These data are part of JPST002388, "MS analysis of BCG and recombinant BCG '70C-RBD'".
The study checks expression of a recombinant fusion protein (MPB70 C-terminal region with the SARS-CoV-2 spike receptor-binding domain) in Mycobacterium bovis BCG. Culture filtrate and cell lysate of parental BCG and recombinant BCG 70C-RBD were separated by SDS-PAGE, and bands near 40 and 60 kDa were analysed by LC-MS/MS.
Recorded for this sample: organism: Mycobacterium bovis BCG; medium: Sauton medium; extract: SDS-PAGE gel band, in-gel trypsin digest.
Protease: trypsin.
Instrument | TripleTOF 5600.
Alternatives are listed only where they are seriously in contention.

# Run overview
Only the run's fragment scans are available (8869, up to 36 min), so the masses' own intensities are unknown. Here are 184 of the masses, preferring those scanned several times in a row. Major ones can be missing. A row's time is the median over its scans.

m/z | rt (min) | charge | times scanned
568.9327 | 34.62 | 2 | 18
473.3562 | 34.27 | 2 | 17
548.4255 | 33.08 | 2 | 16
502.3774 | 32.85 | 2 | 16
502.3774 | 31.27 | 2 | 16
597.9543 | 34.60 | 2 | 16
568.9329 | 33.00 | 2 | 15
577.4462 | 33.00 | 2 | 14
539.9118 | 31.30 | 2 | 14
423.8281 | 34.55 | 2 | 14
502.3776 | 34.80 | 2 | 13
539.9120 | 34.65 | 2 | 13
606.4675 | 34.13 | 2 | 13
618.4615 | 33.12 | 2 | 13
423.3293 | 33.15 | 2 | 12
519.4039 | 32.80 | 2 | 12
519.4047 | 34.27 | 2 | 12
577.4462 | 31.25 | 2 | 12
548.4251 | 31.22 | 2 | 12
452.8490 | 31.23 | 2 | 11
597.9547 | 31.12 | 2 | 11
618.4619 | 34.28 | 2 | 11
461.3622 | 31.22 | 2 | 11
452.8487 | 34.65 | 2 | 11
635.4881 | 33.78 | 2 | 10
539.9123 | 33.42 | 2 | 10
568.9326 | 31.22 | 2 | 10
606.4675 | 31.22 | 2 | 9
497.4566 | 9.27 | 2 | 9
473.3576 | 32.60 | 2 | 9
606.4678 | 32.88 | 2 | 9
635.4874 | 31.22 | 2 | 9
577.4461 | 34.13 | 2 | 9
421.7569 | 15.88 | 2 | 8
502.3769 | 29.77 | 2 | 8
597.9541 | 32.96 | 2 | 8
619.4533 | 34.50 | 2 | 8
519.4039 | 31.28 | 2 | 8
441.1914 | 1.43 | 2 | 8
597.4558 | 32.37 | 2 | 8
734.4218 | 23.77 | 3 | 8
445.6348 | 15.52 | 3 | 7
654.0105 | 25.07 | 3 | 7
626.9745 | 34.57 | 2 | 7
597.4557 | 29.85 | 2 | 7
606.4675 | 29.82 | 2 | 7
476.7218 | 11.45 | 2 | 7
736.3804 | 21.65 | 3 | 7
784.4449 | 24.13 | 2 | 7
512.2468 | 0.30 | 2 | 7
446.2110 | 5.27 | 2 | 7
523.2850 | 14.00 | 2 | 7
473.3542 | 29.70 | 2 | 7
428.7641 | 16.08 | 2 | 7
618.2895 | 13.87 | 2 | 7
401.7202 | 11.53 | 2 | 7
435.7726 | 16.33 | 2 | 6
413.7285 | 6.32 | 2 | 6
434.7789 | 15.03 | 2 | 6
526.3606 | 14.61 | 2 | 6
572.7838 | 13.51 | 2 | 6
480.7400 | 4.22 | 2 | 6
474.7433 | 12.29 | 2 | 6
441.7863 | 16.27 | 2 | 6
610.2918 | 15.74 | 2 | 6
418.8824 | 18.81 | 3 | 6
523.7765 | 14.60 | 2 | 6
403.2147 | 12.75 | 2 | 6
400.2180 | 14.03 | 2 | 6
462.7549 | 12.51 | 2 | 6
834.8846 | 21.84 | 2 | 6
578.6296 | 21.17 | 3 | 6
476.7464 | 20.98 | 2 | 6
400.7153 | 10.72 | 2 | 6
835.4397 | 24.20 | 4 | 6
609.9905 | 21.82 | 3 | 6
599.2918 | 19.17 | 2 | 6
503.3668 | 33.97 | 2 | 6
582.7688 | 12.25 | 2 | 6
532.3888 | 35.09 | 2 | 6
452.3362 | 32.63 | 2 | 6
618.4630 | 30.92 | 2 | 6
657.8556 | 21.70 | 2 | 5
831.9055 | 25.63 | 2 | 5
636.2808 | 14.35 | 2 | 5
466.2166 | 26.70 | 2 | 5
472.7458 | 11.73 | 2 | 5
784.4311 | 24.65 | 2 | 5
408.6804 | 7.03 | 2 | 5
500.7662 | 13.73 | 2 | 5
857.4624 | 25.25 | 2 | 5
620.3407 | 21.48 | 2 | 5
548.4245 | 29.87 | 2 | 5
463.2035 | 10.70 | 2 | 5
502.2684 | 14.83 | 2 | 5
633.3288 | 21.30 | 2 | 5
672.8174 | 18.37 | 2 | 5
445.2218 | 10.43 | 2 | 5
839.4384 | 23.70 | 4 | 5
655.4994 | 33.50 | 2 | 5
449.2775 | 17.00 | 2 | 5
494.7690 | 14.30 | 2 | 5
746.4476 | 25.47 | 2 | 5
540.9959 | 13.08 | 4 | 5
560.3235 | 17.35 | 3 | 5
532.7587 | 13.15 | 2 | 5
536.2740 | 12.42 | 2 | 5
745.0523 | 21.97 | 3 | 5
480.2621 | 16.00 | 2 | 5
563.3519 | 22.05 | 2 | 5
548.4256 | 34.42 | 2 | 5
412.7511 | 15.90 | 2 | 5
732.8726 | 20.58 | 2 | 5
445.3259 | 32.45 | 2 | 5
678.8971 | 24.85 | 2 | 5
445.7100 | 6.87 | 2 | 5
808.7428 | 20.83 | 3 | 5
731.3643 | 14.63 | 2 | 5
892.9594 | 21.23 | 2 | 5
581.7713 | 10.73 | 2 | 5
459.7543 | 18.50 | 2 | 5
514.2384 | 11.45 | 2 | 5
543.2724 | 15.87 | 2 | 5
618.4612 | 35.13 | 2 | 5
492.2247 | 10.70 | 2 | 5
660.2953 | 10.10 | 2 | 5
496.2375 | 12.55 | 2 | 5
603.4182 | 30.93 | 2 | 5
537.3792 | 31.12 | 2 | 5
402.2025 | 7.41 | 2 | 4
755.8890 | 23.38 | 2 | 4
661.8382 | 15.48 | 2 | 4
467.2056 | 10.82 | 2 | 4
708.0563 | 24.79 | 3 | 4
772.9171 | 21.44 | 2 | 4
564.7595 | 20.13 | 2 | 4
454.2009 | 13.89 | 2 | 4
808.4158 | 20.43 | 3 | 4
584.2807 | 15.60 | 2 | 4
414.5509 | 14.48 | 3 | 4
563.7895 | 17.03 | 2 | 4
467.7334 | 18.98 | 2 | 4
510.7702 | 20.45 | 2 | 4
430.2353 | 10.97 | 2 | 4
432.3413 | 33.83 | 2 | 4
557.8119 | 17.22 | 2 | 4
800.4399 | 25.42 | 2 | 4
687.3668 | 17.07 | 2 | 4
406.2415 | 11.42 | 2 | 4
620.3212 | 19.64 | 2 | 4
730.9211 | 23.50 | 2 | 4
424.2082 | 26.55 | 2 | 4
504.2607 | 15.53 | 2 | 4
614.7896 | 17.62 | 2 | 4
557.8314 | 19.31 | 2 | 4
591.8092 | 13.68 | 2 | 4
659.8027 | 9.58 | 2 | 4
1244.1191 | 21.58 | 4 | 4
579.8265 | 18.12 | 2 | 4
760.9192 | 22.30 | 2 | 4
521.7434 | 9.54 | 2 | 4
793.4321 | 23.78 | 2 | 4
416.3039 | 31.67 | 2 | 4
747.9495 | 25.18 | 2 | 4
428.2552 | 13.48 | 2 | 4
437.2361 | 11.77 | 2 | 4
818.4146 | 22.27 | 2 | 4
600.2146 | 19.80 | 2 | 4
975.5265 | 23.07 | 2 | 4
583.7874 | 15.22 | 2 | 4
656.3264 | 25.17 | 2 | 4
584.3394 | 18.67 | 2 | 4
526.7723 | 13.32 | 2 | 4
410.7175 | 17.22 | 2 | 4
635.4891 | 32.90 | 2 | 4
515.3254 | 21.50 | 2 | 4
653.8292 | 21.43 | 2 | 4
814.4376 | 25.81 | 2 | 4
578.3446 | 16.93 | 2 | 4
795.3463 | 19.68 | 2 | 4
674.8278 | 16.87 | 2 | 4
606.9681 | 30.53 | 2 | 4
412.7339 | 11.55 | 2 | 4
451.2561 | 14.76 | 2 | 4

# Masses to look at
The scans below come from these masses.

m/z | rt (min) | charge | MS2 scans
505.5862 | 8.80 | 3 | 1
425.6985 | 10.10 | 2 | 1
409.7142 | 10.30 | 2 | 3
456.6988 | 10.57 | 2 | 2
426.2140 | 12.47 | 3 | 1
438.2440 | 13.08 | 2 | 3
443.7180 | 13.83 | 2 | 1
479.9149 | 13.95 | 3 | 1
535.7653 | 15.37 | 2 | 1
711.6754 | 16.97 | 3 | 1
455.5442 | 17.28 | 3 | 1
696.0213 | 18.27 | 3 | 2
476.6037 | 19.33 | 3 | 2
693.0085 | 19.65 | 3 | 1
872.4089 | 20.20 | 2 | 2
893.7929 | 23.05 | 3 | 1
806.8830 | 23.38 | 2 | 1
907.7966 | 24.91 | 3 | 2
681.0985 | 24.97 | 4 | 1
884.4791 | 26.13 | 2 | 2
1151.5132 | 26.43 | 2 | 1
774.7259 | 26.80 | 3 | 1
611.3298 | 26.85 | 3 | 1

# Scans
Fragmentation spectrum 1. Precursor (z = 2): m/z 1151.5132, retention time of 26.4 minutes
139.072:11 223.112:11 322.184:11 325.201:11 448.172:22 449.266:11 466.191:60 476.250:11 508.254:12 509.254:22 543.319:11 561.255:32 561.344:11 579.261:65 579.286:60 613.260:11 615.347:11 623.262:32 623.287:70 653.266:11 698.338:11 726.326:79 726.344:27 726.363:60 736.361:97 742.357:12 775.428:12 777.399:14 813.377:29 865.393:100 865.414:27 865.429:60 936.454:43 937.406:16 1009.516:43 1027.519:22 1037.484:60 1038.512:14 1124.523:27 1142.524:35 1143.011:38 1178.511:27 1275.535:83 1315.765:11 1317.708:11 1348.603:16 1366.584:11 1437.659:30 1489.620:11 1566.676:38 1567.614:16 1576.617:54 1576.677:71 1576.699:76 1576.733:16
Ions assigned: 322.184 is y2 +FR | 508.254 is y4 +DA | 623.287 is y5 +D | 736.361 is y6 +I | 865.414 is y7 +E | 936.454 is y8 +A | 1037.484 is y9 +T | 1124.523 is y10 +S | 1275.535 is y11 +C[+47.9847] | 1489.620 is y13 +TL | 1576.677 is y14 +S | 466.191 is b4 | 579.286 is b5 +I | 726.344 is b6 +F | 813.377 is b7 +S | 1027.519 is b9 +TL | 1178.511 is b10 +C[+47.9847] | 1366.584 is b12 +ST | 1566.676 is b14 +AE | 1009.516 is b9-H2O | 1142.524 is precursor-H2O²⁺ | 1143.011 is precursor-NH3²⁺ | 476.250 is int. SQIF
First choice: SYSQIFSTLC[+47.9847]STAEIDDAFR [0.90]

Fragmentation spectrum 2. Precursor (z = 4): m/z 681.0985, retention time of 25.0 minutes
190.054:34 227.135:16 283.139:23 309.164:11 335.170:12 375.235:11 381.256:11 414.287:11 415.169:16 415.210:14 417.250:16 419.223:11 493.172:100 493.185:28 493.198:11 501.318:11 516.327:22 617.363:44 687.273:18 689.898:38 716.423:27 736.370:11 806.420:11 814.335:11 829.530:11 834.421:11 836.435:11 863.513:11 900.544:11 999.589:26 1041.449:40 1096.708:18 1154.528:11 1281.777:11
Ions assigned: 417.250 is y3 +EIR | 617.363 is y5 +TV | 716.423 is y6 +V | 829.530 is y7 +L | 900.544 is y8 +A | 1281.777 is y12 | 689.898 is y13²⁺ +P | 190.054 is b1 +[+42.0106]-M[+15.9949] | 283.139 is int. PNA
First choice: [+42.0106]-M[+15.9949]LPETNQDEVQPNAPVALVTVEIR [0.90]

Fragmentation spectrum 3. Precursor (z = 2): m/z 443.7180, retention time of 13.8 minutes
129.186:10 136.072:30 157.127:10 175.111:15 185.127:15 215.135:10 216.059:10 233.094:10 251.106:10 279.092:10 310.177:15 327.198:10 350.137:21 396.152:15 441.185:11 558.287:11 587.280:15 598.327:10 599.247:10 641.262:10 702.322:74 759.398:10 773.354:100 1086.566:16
Ions assigned: 587.280 is y5 | 702.322 is y6 +D | 773.354 is y7 +A | 185.127 is b2 +LA
First choice: LADIGDPW [0.20]; or IDAPEDAR [0.10]
Different peptides fit this precursor.

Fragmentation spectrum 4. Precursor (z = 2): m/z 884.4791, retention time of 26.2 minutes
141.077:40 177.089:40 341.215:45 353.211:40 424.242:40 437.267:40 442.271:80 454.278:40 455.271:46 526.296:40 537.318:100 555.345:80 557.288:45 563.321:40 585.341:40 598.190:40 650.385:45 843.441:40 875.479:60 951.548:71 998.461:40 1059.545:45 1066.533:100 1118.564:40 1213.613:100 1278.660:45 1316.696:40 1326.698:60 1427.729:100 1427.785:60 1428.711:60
Ions assigned: 650.385 is y6 | 1066.533 is y10 | 1213.613 is y11 +F | 1326.698 is y12 +L | 1427.729 is y13 +T | 341.215 is b4 | 555.345 is b6 +TL | 1118.564 is b11 | 875.479 is precursor-H2O²⁺
First choice: ALGVTLFDTAEIYGLGK [0.90]

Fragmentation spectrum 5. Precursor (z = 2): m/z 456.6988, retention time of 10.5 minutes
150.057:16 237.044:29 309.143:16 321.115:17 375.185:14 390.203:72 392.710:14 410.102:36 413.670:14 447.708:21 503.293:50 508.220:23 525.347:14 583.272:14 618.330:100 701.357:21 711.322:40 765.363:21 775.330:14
Ions assigned: 390.203 is y3 +SQR | 503.293 is y4 +L | 618.330 is y5 +D | 765.363 is y6 +M[+15.9949] | 410.102 is b3 +M[+15.9949]M[+15.9949]D | 701.357 is y6-CH4SO
First choice: M[+15.9949]M[+15.9949]DLSQR [0.99]

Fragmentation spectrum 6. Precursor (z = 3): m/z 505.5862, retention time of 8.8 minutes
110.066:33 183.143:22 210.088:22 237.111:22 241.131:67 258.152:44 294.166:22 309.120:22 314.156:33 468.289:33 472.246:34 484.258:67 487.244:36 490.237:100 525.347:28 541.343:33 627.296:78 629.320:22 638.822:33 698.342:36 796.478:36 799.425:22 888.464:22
Ions assigned: 490.237 is y4 | 627.296 is y5 +H | 314.156 is y5²⁺ | 698.342 is y6 +A | 258.152 is b2 +TR | 468.289 is b4 +PI | 888.464 is b8 | 237.111 is y4-NH3²⁺ | 241.131 is b2-NH3 | 799.425 is b7-H2O | 484.258 is precursor-CH4SO³⁺
First choice: TRPITM[+15.9949]TAHSNNR [0.90]

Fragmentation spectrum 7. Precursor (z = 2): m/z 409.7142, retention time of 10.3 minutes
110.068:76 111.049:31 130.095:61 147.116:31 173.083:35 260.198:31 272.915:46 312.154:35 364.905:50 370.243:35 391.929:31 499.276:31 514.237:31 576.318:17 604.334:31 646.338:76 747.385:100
Ions assigned: 260.198 is y2 +LK | 646.338 is y5 +EEQ | 747.385 is y6 +T | 370.243 is y3-H2O
First choice: ATEEQLK [0.75]

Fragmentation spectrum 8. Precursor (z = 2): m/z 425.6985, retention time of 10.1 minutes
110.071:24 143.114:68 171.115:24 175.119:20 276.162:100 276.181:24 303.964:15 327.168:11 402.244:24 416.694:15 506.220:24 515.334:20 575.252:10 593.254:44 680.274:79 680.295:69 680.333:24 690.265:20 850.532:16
Ions assigned: 175.119 is y1 +R | 276.162 is y2 +T | 506.220 is y4 +DD | 593.254 is y5 +S | 680.295 is y6 +S | 171.115 is b2 +GL | 575.252 is y5-H2O | 327.168 is b4-H2O | 416.694 is precursor-H2O²⁺
First choice: GLSSDDTR [0.99]

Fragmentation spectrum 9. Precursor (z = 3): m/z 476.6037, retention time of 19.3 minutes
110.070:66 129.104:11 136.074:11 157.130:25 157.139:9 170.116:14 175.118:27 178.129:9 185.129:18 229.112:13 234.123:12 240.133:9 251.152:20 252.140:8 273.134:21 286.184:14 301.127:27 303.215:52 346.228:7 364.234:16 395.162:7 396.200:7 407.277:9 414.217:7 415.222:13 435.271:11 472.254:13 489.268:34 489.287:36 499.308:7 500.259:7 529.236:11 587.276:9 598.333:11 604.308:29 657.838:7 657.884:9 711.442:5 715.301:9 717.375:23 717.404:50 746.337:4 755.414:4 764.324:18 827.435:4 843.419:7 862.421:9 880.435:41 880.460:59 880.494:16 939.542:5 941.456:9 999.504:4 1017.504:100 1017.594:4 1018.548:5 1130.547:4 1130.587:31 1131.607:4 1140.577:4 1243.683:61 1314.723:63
Ions assigned: 175.118 is y1 +R | 303.215 is y2 +K | 489.287 is y4 +GE | 604.308 is y5 +D | 717.375 is y6 +L | 880.460 is y7 +Y | 1017.504 is y8 +H | 1130.587 is y9 +L | 1243.683 is y10 +L | 1314.723 is y11 +A | 185.129 is b2 +IA | 939.542 is b8 | 286.184 is y2-NH3 | 472.254 is y4-NH3 | 587.276 is y5-NH3 | 999.504 is y8-H2O | 500.259 is y8-H2O²⁺ | 251.152 is int. LH | 364.234 is int. LLH | 414.217 is int. LHY | 435.271 is int. ALLH | 110.070 is immonium H | 136.074 is immonium Y
First choice: IALLHYLDGEKR [0.99]

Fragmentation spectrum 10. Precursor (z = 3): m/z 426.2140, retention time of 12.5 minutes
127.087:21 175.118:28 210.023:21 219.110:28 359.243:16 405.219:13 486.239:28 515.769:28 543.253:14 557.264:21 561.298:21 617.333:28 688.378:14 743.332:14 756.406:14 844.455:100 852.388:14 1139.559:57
Ions assigned: 175.118 is y1 +R | 359.243 is y3 +AI | 617.333 is y5 +EE | 844.455 is y7 +AR | 515.769 is y9²⁺ +AD | 756.406 is y6-NH3 | 543.253 is b10-NH3²⁺
First choice: M[+15.9949]VADAREEAIR [0.98]

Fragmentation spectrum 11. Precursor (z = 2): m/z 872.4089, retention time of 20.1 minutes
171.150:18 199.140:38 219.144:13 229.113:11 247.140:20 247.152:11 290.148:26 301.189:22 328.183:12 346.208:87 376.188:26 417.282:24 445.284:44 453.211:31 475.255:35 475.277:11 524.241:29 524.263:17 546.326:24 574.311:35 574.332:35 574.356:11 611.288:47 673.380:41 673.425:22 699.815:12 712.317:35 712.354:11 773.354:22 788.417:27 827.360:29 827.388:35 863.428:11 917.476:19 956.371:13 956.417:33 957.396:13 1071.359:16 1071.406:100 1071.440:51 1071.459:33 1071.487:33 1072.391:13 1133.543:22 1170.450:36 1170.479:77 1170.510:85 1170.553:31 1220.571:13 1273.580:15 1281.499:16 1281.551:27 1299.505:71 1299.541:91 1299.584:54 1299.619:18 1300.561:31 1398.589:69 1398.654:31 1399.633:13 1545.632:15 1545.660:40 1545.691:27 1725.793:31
Ions assigned: 290.148 is y2 +DR | 453.211 is y3 +Y | 524.241 is y4 +A | 611.288 is y5 +S | 712.317 is y6 +T | 827.360 is y7 +D | 1071.406 is y9 +DE | 1170.479 is y10 +V | 1299.541 is y11 +E | 1398.589 is y12 +V | 699.815 is y12²⁺ | 1545.660 is y13 +F | 773.354 is y13²⁺ | 199.140 is b2 +VV | 346.208 is b3 +F | 445.284 is b4 +V | 574.332 is b5 +E | 673.380 is b6 +V | 788.417 is b7 +D | 917.476 is b8 +E | 1133.543 is b10 +DT | 1220.571 is b11 +S | 1281.499 is y11-H2O | 1273.580 is b12-H2O | 171.150 is a2 | 546.326 is a5 | 376.188 is int. FVE | 475.255 is int. VFVE
First choice: VVFVEVDEDTSAYDR [0.99]

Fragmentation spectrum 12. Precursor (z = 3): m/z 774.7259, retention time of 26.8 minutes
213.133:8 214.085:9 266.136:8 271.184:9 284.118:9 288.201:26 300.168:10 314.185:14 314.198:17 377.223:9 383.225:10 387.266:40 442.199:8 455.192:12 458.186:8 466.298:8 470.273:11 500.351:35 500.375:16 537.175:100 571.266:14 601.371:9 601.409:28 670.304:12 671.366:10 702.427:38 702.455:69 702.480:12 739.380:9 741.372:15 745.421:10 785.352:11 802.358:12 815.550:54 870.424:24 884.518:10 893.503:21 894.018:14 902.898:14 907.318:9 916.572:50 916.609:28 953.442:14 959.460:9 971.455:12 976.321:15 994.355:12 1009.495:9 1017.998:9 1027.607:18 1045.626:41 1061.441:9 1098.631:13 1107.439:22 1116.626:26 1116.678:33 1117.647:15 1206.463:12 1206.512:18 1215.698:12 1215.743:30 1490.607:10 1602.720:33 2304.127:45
Ions assigned: 288.201 is y2 +LR | 387.266 is y3 +V | 500.351 is y4 +L | 601.409 is y5 +T | 702.455 is y6 +T | 815.550 is y7 +L | 916.572 is y8 +T | 1045.626 is y9 +E | 1116.678 is y10 +A | 1215.743 is y11 +V | 893.503 is y17²⁺ | 537.175 is b5 | 907.318 is b9 | 994.355 is b10 +S | 1107.439 is b11 +L | 1206.512 is b12 +V | 1017.998 is b20²⁺ | 1027.607 is y9-H2O | 1098.631 is y10-H2O | 1490.607 is b15-NH3 | 1602.720 is b16-H2O | 802.358 is b16-NH3²⁺ | 902.898 is b18-H2O²⁺ | 959.460 is b19-H2O²⁺ | 458.186 is int. PESGS
First choice: GRGC[+47.9847]DPESGSLVAETLTTLVLR [0.85]

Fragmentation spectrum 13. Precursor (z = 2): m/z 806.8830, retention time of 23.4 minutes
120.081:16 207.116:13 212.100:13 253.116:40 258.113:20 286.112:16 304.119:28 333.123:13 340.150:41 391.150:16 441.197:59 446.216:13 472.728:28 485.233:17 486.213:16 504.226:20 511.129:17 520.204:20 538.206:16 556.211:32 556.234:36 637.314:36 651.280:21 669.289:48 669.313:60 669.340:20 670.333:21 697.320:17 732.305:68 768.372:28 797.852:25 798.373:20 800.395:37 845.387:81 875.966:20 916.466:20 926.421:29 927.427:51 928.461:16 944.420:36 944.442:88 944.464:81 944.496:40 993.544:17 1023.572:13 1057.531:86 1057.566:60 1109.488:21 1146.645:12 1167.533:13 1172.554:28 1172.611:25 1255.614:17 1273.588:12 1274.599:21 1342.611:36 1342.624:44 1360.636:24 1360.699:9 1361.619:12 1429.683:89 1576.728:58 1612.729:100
Ions assigned: 253.116 is y2 +SF | 340.150 is y3 +S | 441.197 is y4 +T | 556.234 is y5 +D | 669.313 is y6 +L | 768.372 is y7 +V | 1167.533 is y11 | 732.305 is b7 | 845.387 is b8 +L | 944.442 is b9 +V | 1057.531 is b10 +L | 1172.554 is b11 +D | 1273.588 is b12 +T | 1360.636 is b13 +S | 538.206 is y5-H2O | 927.427 is b9-NH3 | 1255.614 is b12-H2O | 1342.624 is b13-H2O | 1429.683 is b14-H2O | 798.373 is precursor-NH3²⁺ | 333.123 is int. M[+15.9949]GQ | 120.081 is immonium F
First choice: IM[+15.9949]GQGNDLVLDTSSF [0.99]

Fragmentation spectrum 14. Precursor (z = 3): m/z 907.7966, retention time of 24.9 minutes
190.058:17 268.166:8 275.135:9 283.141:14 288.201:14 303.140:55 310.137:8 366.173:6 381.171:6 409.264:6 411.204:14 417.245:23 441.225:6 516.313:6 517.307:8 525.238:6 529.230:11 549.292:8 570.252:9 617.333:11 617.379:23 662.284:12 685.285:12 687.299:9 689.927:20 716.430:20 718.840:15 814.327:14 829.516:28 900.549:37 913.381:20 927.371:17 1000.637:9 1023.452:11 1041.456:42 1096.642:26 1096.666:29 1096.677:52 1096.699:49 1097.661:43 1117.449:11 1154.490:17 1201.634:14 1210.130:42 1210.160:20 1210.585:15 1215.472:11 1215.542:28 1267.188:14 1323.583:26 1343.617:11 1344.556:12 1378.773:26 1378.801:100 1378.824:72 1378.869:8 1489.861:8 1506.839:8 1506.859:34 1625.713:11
The same neutral mass as scan 2, at another charge and at about the same time. Shared peaks include scan 2's y3, y6, y7 and y8.
Ions assigned: 288.201 is y2 +IR | 417.245 is y3 +E | 516.313 is y4 +V | 716.430 is y6 +VT | 829.516 is y7 +L | 900.549 is y8 +A | 1096.677 is y10 +PV | 1378.801 is y13 +PNA | 1506.859 is y14 +Q | 1210.130 is y22²⁺ | 303.140 is b2 +[+42.0106]-M[+15.9949]L | 529.230 is b4 +PE | 1625.713 is b14 | 1489.861 is y14-NH3 | 1201.634 is y22-NH3²⁺ | 268.166 is int. APV | 283.141 is int. PNA | 570.252 is int. PETNQ
First choice: [+42.0106]-M[+15.9949]LPETNQDEVQPNAPVALVTVEIR [0.90]

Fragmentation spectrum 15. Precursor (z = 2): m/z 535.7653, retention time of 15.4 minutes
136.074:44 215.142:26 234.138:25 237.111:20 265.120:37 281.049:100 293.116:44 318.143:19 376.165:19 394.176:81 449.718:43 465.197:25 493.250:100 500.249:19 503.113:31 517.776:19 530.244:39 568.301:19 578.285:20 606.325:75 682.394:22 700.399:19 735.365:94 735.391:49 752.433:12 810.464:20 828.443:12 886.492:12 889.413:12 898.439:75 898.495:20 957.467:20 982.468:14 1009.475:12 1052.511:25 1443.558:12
Ions assigned: 394.176 is y3 +C[+57.0215]SK | 493.250 is y4 +V | 606.325 is y5 +I | 735.365 is y6 +E | 898.439 is y7 +Y | 449.718 is y7²⁺ | 500.249 is y8²⁺ +T | 465.197 is b4 | 578.285 is b5 +I | 376.165 is y3-H2O | 982.468 is y8-NH3 | 318.143 is b3-H2O | 265.120 is int. TY | 136.074 is immonium Y
First choice: ATYEIVC[+57.0215]SK [0.99]

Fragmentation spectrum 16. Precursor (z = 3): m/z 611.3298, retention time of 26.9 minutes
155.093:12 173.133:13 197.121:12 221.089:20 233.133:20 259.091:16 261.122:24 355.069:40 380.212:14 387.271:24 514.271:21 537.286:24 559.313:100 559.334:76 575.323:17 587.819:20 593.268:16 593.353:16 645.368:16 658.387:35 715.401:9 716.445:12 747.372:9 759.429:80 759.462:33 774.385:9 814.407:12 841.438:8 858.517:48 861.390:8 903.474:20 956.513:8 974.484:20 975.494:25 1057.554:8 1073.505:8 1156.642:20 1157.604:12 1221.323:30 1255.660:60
Ions assigned: 387.271 is y3 +LVR | 559.313 is y5 +GD | 658.387 is y6 +V | 759.429 is y7 +T | 858.517 is y8 +V | 261.122 is b2 +M[+15.9949]L | 645.368 is b6 | 974.484 is b9 +EEA | 514.271 is b5-H2O | 1255.660 is b12-H2O | 233.133 is a2 | 259.091 is int. EE
First choice: M[+15.9949]LASLIEEAVTVGDLVR [0.90]

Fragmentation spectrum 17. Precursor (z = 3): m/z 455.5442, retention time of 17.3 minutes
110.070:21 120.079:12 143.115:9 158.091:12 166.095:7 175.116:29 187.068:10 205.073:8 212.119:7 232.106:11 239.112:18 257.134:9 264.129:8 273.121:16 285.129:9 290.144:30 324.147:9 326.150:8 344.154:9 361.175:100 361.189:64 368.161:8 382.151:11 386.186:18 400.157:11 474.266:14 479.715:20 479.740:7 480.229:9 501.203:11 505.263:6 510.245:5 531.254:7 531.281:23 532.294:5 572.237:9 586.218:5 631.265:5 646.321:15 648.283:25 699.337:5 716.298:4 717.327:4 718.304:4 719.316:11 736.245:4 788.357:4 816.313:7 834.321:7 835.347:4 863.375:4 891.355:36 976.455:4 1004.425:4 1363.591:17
Ions assigned: 175.116 is y1 +R | 290.144 is y2 +D | 361.189 is y3 +A | 474.266 is y4 +L | 531.281 is y5 +G | 646.321 is y6 +D | 386.186 is b3 +FTH | 648.283 is b5 +FD | 719.316 is b6 +A | 891.355 is b8 +DG | 158.091 is y1-NH3 | 273.121 is y2-NH3 | 344.154 is y3-NH3 | 699.337 is y7-H2O | 239.112 is int. TH | 110.070 is immonium H | 120.079 is immonium F
First choice: FTHFDADGLADR [0.99]

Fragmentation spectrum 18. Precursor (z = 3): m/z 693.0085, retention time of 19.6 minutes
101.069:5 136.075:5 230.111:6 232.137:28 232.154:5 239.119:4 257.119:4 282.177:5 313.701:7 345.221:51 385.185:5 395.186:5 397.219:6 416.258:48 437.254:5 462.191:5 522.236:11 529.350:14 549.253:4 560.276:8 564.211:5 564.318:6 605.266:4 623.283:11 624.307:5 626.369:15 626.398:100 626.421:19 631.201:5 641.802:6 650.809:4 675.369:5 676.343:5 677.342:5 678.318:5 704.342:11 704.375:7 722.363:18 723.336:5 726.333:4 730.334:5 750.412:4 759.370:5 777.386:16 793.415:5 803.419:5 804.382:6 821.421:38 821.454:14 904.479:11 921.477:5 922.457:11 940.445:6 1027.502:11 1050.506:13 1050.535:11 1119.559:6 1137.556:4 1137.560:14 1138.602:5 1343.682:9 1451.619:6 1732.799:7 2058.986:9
Ions assigned: 232.137 is y2 +GR | 345.221 is y3 +L | 416.258 is y4 +A | 529.350 is y5 +L | 626.398 is y6 +P | 313.701 is y6²⁺ | 777.386 is y7 +C[+47.9847] | 940.445 is y8 +Y | 1027.502 is y9 +S | 678.318 is y12²⁺ +VTQ | 257.119 is b3 +ANA | 385.185 is b4 +Q | 522.236 is b5 +H | 623.283 is b6 +T | 722.363 is b7 +V | 821.421 is b8 +V | 922.457 is b9 +T | 1050.535 is b10 +Q | 1137.560 is b11 +S | 650.809 is b12²⁺ +Y | 1451.619 is b13 +C[+47.9847] | 1732.799 is b16 +PLA | 1137.556 is y10-H2O | 239.119 is b3-H2O | 605.266 is b6-H2O | 704.342 is b7-H2O | 803.419 is b8-H2O | 804.382 is b8-NH3 | 904.479 is b9-H2O | 1119.559 is b11-H2O | 560.276 is b11-H2O²⁺ | 641.802 is b12-H2O²⁺ | 230.111 is int. TQ | 282.177 is int. PLA | 101.069 is immonium Q | 136.075 is immonium Y
First choice: ANAQHTVVTQSYC[+47.9847]PLALGR [0.90]

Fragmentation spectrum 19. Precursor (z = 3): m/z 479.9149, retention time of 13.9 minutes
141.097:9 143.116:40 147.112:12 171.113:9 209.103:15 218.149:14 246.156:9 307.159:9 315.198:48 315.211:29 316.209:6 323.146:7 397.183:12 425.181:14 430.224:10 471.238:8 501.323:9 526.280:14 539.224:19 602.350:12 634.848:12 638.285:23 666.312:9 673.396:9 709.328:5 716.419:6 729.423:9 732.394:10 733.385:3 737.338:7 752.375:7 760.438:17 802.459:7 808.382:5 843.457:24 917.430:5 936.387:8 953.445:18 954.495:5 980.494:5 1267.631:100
Ions assigned: 147.112 is y1 +K | 218.149 is y2 +A | 315.198 is y3 +P | 430.224 is y4 +D | 729.423 is y7 +VLS | 843.457 is y8 +N | 526.280 is y10²⁺ +AH | 1267.631 is y12 +SE | 171.113 is b2 +AV | 709.328 is b7 | 808.382 is b8 +V | 307.159 is y6-NH3²⁺ | 143.116 is a2 | 209.103 is int. AH | 323.146 is int. AHN | 425.181 is int. SEAH
First choice: AVSEAHNVLSDPAK [0.99]

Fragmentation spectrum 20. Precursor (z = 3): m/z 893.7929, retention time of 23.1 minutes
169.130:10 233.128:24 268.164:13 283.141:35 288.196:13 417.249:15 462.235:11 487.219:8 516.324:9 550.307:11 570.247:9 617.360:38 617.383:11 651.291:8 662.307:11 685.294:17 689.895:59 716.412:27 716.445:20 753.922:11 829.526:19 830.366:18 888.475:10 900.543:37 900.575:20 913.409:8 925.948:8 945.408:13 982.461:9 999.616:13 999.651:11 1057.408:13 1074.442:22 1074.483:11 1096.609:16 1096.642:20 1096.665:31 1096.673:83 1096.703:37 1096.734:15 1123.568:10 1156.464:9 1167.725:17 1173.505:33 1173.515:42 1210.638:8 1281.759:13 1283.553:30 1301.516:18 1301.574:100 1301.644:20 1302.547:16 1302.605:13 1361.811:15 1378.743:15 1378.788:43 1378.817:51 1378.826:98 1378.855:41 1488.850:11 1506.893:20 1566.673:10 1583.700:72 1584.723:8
Relative to scan 2, this peptide measures about 42.01 Da lighter. The peaks in common include that scan's y3, y5, y7, y8, y12 and y13²⁺.
Ions assigned: 417.249 is y3 +EIR | 516.324 is y4 +V | 617.360 is y5 +T | 829.526 is y7 +LV | 900.543 is y8 +A | 999.616 is y9 +V | 1096.673 is y10 +P | 1167.725 is y11 +A | 1281.759 is y12 +N | 1378.817 is y13 +P | 689.895 is y13²⁺ | 1506.893 is y14 +Q | 753.922 is y14²⁺ | 487.219 is b4 | 830.366 is b7 +TNQ | 945.408 is b8 +D | 1074.442 is b9 +E | 1173.505 is b10 +V | 1301.574 is b11 +Q | 1583.700 is b14 +PNA | 1488.850 is y14-H2O | 685.294 is b6-NH3 | 1057.408 is b9-NH3 | 1156.464 is b10-NH3 | 1283.553 is b11-H2O | 1566.673 is b14-NH3 | 233.128 is a2 | 268.164 is int. APV | 283.141 is int. PNA
First choice: M[+15.9949]LPETNQDEVQPNAPVALVTVEIR [0.99]

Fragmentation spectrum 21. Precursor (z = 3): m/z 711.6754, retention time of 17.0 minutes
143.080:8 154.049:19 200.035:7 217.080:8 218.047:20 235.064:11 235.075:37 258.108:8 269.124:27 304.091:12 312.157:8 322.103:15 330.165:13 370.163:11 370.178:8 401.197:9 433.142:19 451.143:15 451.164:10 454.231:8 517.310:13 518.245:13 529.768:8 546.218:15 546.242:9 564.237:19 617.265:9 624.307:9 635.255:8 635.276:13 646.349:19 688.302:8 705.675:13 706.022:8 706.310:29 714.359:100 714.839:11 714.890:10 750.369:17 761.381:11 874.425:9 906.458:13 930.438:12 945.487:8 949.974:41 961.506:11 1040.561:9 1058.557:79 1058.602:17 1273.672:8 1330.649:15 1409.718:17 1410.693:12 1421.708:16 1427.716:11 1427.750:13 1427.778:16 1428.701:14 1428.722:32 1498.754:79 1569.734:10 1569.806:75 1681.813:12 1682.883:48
Ions assigned: 517.310 is y4 | 646.349 is y5 +E | 761.381 is y6 +D | 961.506 is y8 +SL | 1058.557 is y9 +P | 529.768 is y9²⁺ | 1330.649 is y12 +GNT | 1427.716 is y13 +P | 714.359 is y13²⁺ | 1498.754 is y14 +A | 1569.806 is y15 +A | 1682.883 is y16 +L | 906.458 is y17²⁺ +E | 949.974 is y18²⁺ +S | 235.075 is b2 +SM[+15.9949] | 322.103 is b3 +S | 451.143 is b4 +E | 564.237 is b5 +L | 635.276 is b6 +A | 706.310 is b7 +A | 1409.718 is y13-H2O | 1410.693 is y13-NH3 | 258.108 is b3-CH4SO | 304.091 is b3-H2O | 433.142 is b4-H2O | 546.218 is b5-H2O | 617.265 is b6-H2O | 688.302 is b7-H2O | 705.675 is precursor-H2O³⁺ | 217.080 is int. SE | 269.124 is int. PGN | 312.157 is int. SEL-H2O | 330.165 is int. SEL
First choice: SM[+15.9949]SELAAPGNTPSLDEVRDK [0.99]

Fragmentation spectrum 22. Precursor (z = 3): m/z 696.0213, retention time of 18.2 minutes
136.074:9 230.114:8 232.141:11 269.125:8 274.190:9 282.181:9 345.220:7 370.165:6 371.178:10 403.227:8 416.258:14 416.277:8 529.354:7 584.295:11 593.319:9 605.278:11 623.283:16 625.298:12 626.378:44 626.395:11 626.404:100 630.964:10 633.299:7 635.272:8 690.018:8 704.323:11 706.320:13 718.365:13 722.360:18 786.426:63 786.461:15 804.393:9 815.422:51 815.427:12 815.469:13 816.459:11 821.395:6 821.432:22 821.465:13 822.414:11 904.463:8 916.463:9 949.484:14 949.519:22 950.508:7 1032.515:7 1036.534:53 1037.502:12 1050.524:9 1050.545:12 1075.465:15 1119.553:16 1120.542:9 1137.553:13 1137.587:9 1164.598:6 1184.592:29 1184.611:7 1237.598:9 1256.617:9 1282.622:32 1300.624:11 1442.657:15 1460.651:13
Against scan 18, the neutral mass is about 9.04 Da heavier. Shared peaks include that scan's b8, b10, b11, y2, y3, y4, y5 and y6. Shifted by that mass: scan 18's b13 to 1460.651, y7 to 786.426, y8 to 949.484, y9 to 1036.534.
Ions assigned: 232.141 is y2 +GR | 345.220 is y3 +L | 416.258 is y4 +A | 529.354 is y5 +L | 626.395 is y6 +P | 786.426 is y7 +C[+57.0215] | 949.484 is y8 +Y | 1036.534 is y9 +S | 1164.598 is y10 +Q | 623.283 is b6 | 722.360 is b7 +V | 821.432 is b8 +V | 1050.524 is b10 +TQ | 1137.553 is b11 +S | 1300.624 is b12 +Y | 1460.651 is b13 +C[+57.0215] | 605.278 is b6-H2O | 804.393 is b8-NH3 | 904.463 is b9-H2O | 1032.515 is b10-H2O | 1119.553 is b11-H2O | 1120.542 is b11-NH3 | 1282.622 is b12-H2O | 1442.657 is b13-H2O | 690.018 is precursor-H2O³⁺ | 230.114 is int. TQ | 282.181 is int. PLA | 136.074 is immonium Y
First choice: ANAQHTVVTQSYC[+57.0215]PLALGR [0.99]

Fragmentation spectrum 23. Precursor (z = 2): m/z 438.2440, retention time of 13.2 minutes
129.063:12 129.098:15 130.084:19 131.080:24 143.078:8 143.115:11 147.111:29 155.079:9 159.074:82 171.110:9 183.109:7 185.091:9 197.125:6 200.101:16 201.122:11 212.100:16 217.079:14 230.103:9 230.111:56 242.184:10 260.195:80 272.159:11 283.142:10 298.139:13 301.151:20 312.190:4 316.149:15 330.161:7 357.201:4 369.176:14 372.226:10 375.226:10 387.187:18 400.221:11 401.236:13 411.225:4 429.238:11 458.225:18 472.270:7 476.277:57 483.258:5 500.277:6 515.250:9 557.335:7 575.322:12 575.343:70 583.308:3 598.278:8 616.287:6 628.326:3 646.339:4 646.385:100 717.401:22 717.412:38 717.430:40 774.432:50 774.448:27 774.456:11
Ions assigned: 147.111 is y1 +K | 260.195 is y2 +I | 375.226 is y3 +D | 476.277 is y4 +T | 575.343 is y5 +V | 646.385 is y6 +A | 717.412 is y7 +A | 774.432 is y8 +G | 159.074 is b2 +TG | 230.111 is b3 +A | 301.151 is b4 +A | 400.221 is b5 +V | 616.287 is b7 +TD | 130.084 is y1-NH3 | 242.184 is y2-H2O | 557.335 is y5-H2O | 212.100 is b3-H2O | 283.142 is b4-H2O | 483.258 is b6-H2O | 598.278 is b7-H2O | 131.080 is a2 | 372.226 is a5 | 429.238 is precursor-H2O²⁺ | 171.110 is int. AV | 200.101 is int. GAA | 201.122 is int. VT | 217.079 is int. TD | 272.159 is int. AVT | 298.139 is int. VTD-H2O | 316.149 is int. VTD | 387.187 is int. AVTD
First choice: TGAAVTDIK [0.99]

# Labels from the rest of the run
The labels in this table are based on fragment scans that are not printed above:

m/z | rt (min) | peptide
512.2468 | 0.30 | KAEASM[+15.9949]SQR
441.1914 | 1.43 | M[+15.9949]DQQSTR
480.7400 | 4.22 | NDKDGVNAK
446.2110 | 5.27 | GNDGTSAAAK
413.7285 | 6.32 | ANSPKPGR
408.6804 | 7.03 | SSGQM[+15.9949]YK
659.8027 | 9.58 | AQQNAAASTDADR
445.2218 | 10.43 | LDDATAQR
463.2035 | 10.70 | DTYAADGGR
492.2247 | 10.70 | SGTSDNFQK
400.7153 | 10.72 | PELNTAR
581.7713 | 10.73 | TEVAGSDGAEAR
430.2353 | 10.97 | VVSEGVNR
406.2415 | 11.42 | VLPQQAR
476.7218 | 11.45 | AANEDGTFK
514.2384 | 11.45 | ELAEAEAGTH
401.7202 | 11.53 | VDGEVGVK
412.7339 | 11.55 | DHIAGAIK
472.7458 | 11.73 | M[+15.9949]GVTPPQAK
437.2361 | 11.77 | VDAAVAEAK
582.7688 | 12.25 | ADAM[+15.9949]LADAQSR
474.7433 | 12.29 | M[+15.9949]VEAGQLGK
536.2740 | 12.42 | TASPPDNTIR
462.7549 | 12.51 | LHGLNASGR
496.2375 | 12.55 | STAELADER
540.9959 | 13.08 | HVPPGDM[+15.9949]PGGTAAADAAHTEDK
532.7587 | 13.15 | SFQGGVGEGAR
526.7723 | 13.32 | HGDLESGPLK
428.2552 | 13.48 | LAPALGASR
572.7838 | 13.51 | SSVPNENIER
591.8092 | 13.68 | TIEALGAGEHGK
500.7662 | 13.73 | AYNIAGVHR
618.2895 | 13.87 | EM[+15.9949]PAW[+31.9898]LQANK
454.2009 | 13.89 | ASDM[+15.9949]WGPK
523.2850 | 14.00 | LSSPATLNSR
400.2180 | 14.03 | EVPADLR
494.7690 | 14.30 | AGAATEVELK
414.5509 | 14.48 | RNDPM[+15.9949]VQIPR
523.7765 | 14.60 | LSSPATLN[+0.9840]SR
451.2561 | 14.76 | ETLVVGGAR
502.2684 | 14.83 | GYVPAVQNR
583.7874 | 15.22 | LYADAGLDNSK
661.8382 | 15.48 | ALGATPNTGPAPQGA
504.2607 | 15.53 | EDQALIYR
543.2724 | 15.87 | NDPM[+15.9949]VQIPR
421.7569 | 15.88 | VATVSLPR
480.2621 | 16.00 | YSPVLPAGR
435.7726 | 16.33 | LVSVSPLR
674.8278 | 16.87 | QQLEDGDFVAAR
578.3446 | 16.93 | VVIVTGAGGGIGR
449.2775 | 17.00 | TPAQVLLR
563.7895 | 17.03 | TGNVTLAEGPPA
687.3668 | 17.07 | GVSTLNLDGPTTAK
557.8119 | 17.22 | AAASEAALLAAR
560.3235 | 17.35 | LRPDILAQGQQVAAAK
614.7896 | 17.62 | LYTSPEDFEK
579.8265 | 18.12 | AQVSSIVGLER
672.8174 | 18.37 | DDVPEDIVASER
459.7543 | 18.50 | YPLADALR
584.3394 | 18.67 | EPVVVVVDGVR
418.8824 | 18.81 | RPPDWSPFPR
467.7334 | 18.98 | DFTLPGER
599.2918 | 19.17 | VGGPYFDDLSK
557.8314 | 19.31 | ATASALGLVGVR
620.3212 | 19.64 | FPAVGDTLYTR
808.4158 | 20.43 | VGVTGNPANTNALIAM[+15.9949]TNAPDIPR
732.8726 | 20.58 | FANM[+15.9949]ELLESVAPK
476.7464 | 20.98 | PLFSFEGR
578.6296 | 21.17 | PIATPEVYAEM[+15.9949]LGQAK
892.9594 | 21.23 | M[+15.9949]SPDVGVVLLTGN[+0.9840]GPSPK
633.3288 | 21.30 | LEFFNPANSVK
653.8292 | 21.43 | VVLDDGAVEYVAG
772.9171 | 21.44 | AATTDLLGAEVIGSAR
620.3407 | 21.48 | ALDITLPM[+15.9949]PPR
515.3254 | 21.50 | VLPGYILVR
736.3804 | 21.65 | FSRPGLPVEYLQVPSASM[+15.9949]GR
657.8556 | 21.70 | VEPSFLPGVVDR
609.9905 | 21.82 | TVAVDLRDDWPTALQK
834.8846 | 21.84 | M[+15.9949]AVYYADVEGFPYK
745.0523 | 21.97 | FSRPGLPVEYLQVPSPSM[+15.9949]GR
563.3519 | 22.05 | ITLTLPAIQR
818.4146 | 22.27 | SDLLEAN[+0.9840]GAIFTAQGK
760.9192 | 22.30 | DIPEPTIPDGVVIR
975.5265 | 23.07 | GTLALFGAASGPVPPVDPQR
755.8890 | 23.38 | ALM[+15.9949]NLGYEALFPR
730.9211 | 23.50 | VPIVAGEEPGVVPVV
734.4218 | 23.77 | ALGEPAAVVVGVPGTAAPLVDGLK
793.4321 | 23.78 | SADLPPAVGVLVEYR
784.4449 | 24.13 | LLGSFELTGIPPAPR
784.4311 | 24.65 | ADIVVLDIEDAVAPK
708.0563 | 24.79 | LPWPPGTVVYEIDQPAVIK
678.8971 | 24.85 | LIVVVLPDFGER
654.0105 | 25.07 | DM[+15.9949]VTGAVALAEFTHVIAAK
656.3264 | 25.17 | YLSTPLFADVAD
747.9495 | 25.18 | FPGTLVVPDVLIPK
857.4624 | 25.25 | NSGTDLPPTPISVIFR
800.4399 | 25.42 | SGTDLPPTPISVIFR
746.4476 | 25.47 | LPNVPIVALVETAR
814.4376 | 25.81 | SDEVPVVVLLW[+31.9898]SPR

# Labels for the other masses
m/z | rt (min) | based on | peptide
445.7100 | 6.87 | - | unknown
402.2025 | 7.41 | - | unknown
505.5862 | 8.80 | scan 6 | TRPITM[+15.9949]TAHSNNR
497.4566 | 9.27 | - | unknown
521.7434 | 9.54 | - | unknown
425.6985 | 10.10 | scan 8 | GLSSDDTR
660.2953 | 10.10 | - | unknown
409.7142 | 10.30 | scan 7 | ATEEQLK (uncertain)
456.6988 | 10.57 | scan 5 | M[+15.9949]M[+15.9949]DLSQR
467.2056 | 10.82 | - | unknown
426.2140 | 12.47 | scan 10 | M[+15.9949]VADAREEAIR
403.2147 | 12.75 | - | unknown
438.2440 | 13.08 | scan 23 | TGAAVTDIK
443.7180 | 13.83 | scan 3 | LADIGDPW (only a guess)
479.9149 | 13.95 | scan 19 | AVSEAHNVLSDPAK
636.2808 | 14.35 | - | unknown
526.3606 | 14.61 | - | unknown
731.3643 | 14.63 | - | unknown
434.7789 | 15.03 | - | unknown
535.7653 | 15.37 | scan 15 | ATYEIVC[+57.0215]SK
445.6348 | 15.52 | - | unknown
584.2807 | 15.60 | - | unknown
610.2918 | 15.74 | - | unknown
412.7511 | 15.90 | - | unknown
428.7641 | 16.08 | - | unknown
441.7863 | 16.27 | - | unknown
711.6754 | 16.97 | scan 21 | SM[+15.9949]SELAAPGNTPSLDEVRDK
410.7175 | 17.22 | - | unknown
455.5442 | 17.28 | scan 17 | FTHFDADGLADR
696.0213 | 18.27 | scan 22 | ANAQHTVVTQSYC[+57.0215]PLALGR
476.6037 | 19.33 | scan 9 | IALLHYLDGEKR
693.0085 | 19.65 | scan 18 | ANAQHTVVTQSYC[+47.9847]PLALGR
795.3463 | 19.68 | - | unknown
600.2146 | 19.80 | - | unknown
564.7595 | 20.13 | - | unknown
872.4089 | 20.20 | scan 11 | VVFVEVDEDTSAYDR
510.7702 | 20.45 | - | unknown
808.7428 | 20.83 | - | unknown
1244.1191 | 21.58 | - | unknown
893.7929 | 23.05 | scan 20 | M[+15.9949]LPETNQDEVQPNAPVALVTVEIR
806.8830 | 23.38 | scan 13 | IM[+15.9949]GQGNDLVLDTSSF
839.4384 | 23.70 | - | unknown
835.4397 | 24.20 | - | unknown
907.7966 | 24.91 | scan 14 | [+42.0106]-M[+15.9949]LPETNQDEVQPNAPVALVTVEIR
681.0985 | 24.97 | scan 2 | [+42.0106]-M[+15.9949]LPETNQDEVQPNAPVALVTVEIR
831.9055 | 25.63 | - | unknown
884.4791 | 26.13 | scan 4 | ALGVTLFDTAEIYGLGK
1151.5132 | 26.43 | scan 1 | SYSQIFSTLC[+47.9847]STAEIDDAFR
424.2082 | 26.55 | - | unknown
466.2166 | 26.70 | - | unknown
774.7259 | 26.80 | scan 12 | GRGC[+47.9847]DPESGSLVAETLTTLVLR
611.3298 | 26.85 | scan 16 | M[+15.9949]LASLIEEAVTVGDLVR
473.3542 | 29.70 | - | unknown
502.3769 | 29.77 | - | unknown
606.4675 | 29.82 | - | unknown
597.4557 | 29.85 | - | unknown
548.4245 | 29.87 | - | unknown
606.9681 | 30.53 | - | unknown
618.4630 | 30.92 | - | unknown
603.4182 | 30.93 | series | likely an ethoxylated polymer, in a series 44.026 Da apart in neutral mass
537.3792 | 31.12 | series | likely an ethoxylated polymer, in a series 44.026 Da apart in neutral mass
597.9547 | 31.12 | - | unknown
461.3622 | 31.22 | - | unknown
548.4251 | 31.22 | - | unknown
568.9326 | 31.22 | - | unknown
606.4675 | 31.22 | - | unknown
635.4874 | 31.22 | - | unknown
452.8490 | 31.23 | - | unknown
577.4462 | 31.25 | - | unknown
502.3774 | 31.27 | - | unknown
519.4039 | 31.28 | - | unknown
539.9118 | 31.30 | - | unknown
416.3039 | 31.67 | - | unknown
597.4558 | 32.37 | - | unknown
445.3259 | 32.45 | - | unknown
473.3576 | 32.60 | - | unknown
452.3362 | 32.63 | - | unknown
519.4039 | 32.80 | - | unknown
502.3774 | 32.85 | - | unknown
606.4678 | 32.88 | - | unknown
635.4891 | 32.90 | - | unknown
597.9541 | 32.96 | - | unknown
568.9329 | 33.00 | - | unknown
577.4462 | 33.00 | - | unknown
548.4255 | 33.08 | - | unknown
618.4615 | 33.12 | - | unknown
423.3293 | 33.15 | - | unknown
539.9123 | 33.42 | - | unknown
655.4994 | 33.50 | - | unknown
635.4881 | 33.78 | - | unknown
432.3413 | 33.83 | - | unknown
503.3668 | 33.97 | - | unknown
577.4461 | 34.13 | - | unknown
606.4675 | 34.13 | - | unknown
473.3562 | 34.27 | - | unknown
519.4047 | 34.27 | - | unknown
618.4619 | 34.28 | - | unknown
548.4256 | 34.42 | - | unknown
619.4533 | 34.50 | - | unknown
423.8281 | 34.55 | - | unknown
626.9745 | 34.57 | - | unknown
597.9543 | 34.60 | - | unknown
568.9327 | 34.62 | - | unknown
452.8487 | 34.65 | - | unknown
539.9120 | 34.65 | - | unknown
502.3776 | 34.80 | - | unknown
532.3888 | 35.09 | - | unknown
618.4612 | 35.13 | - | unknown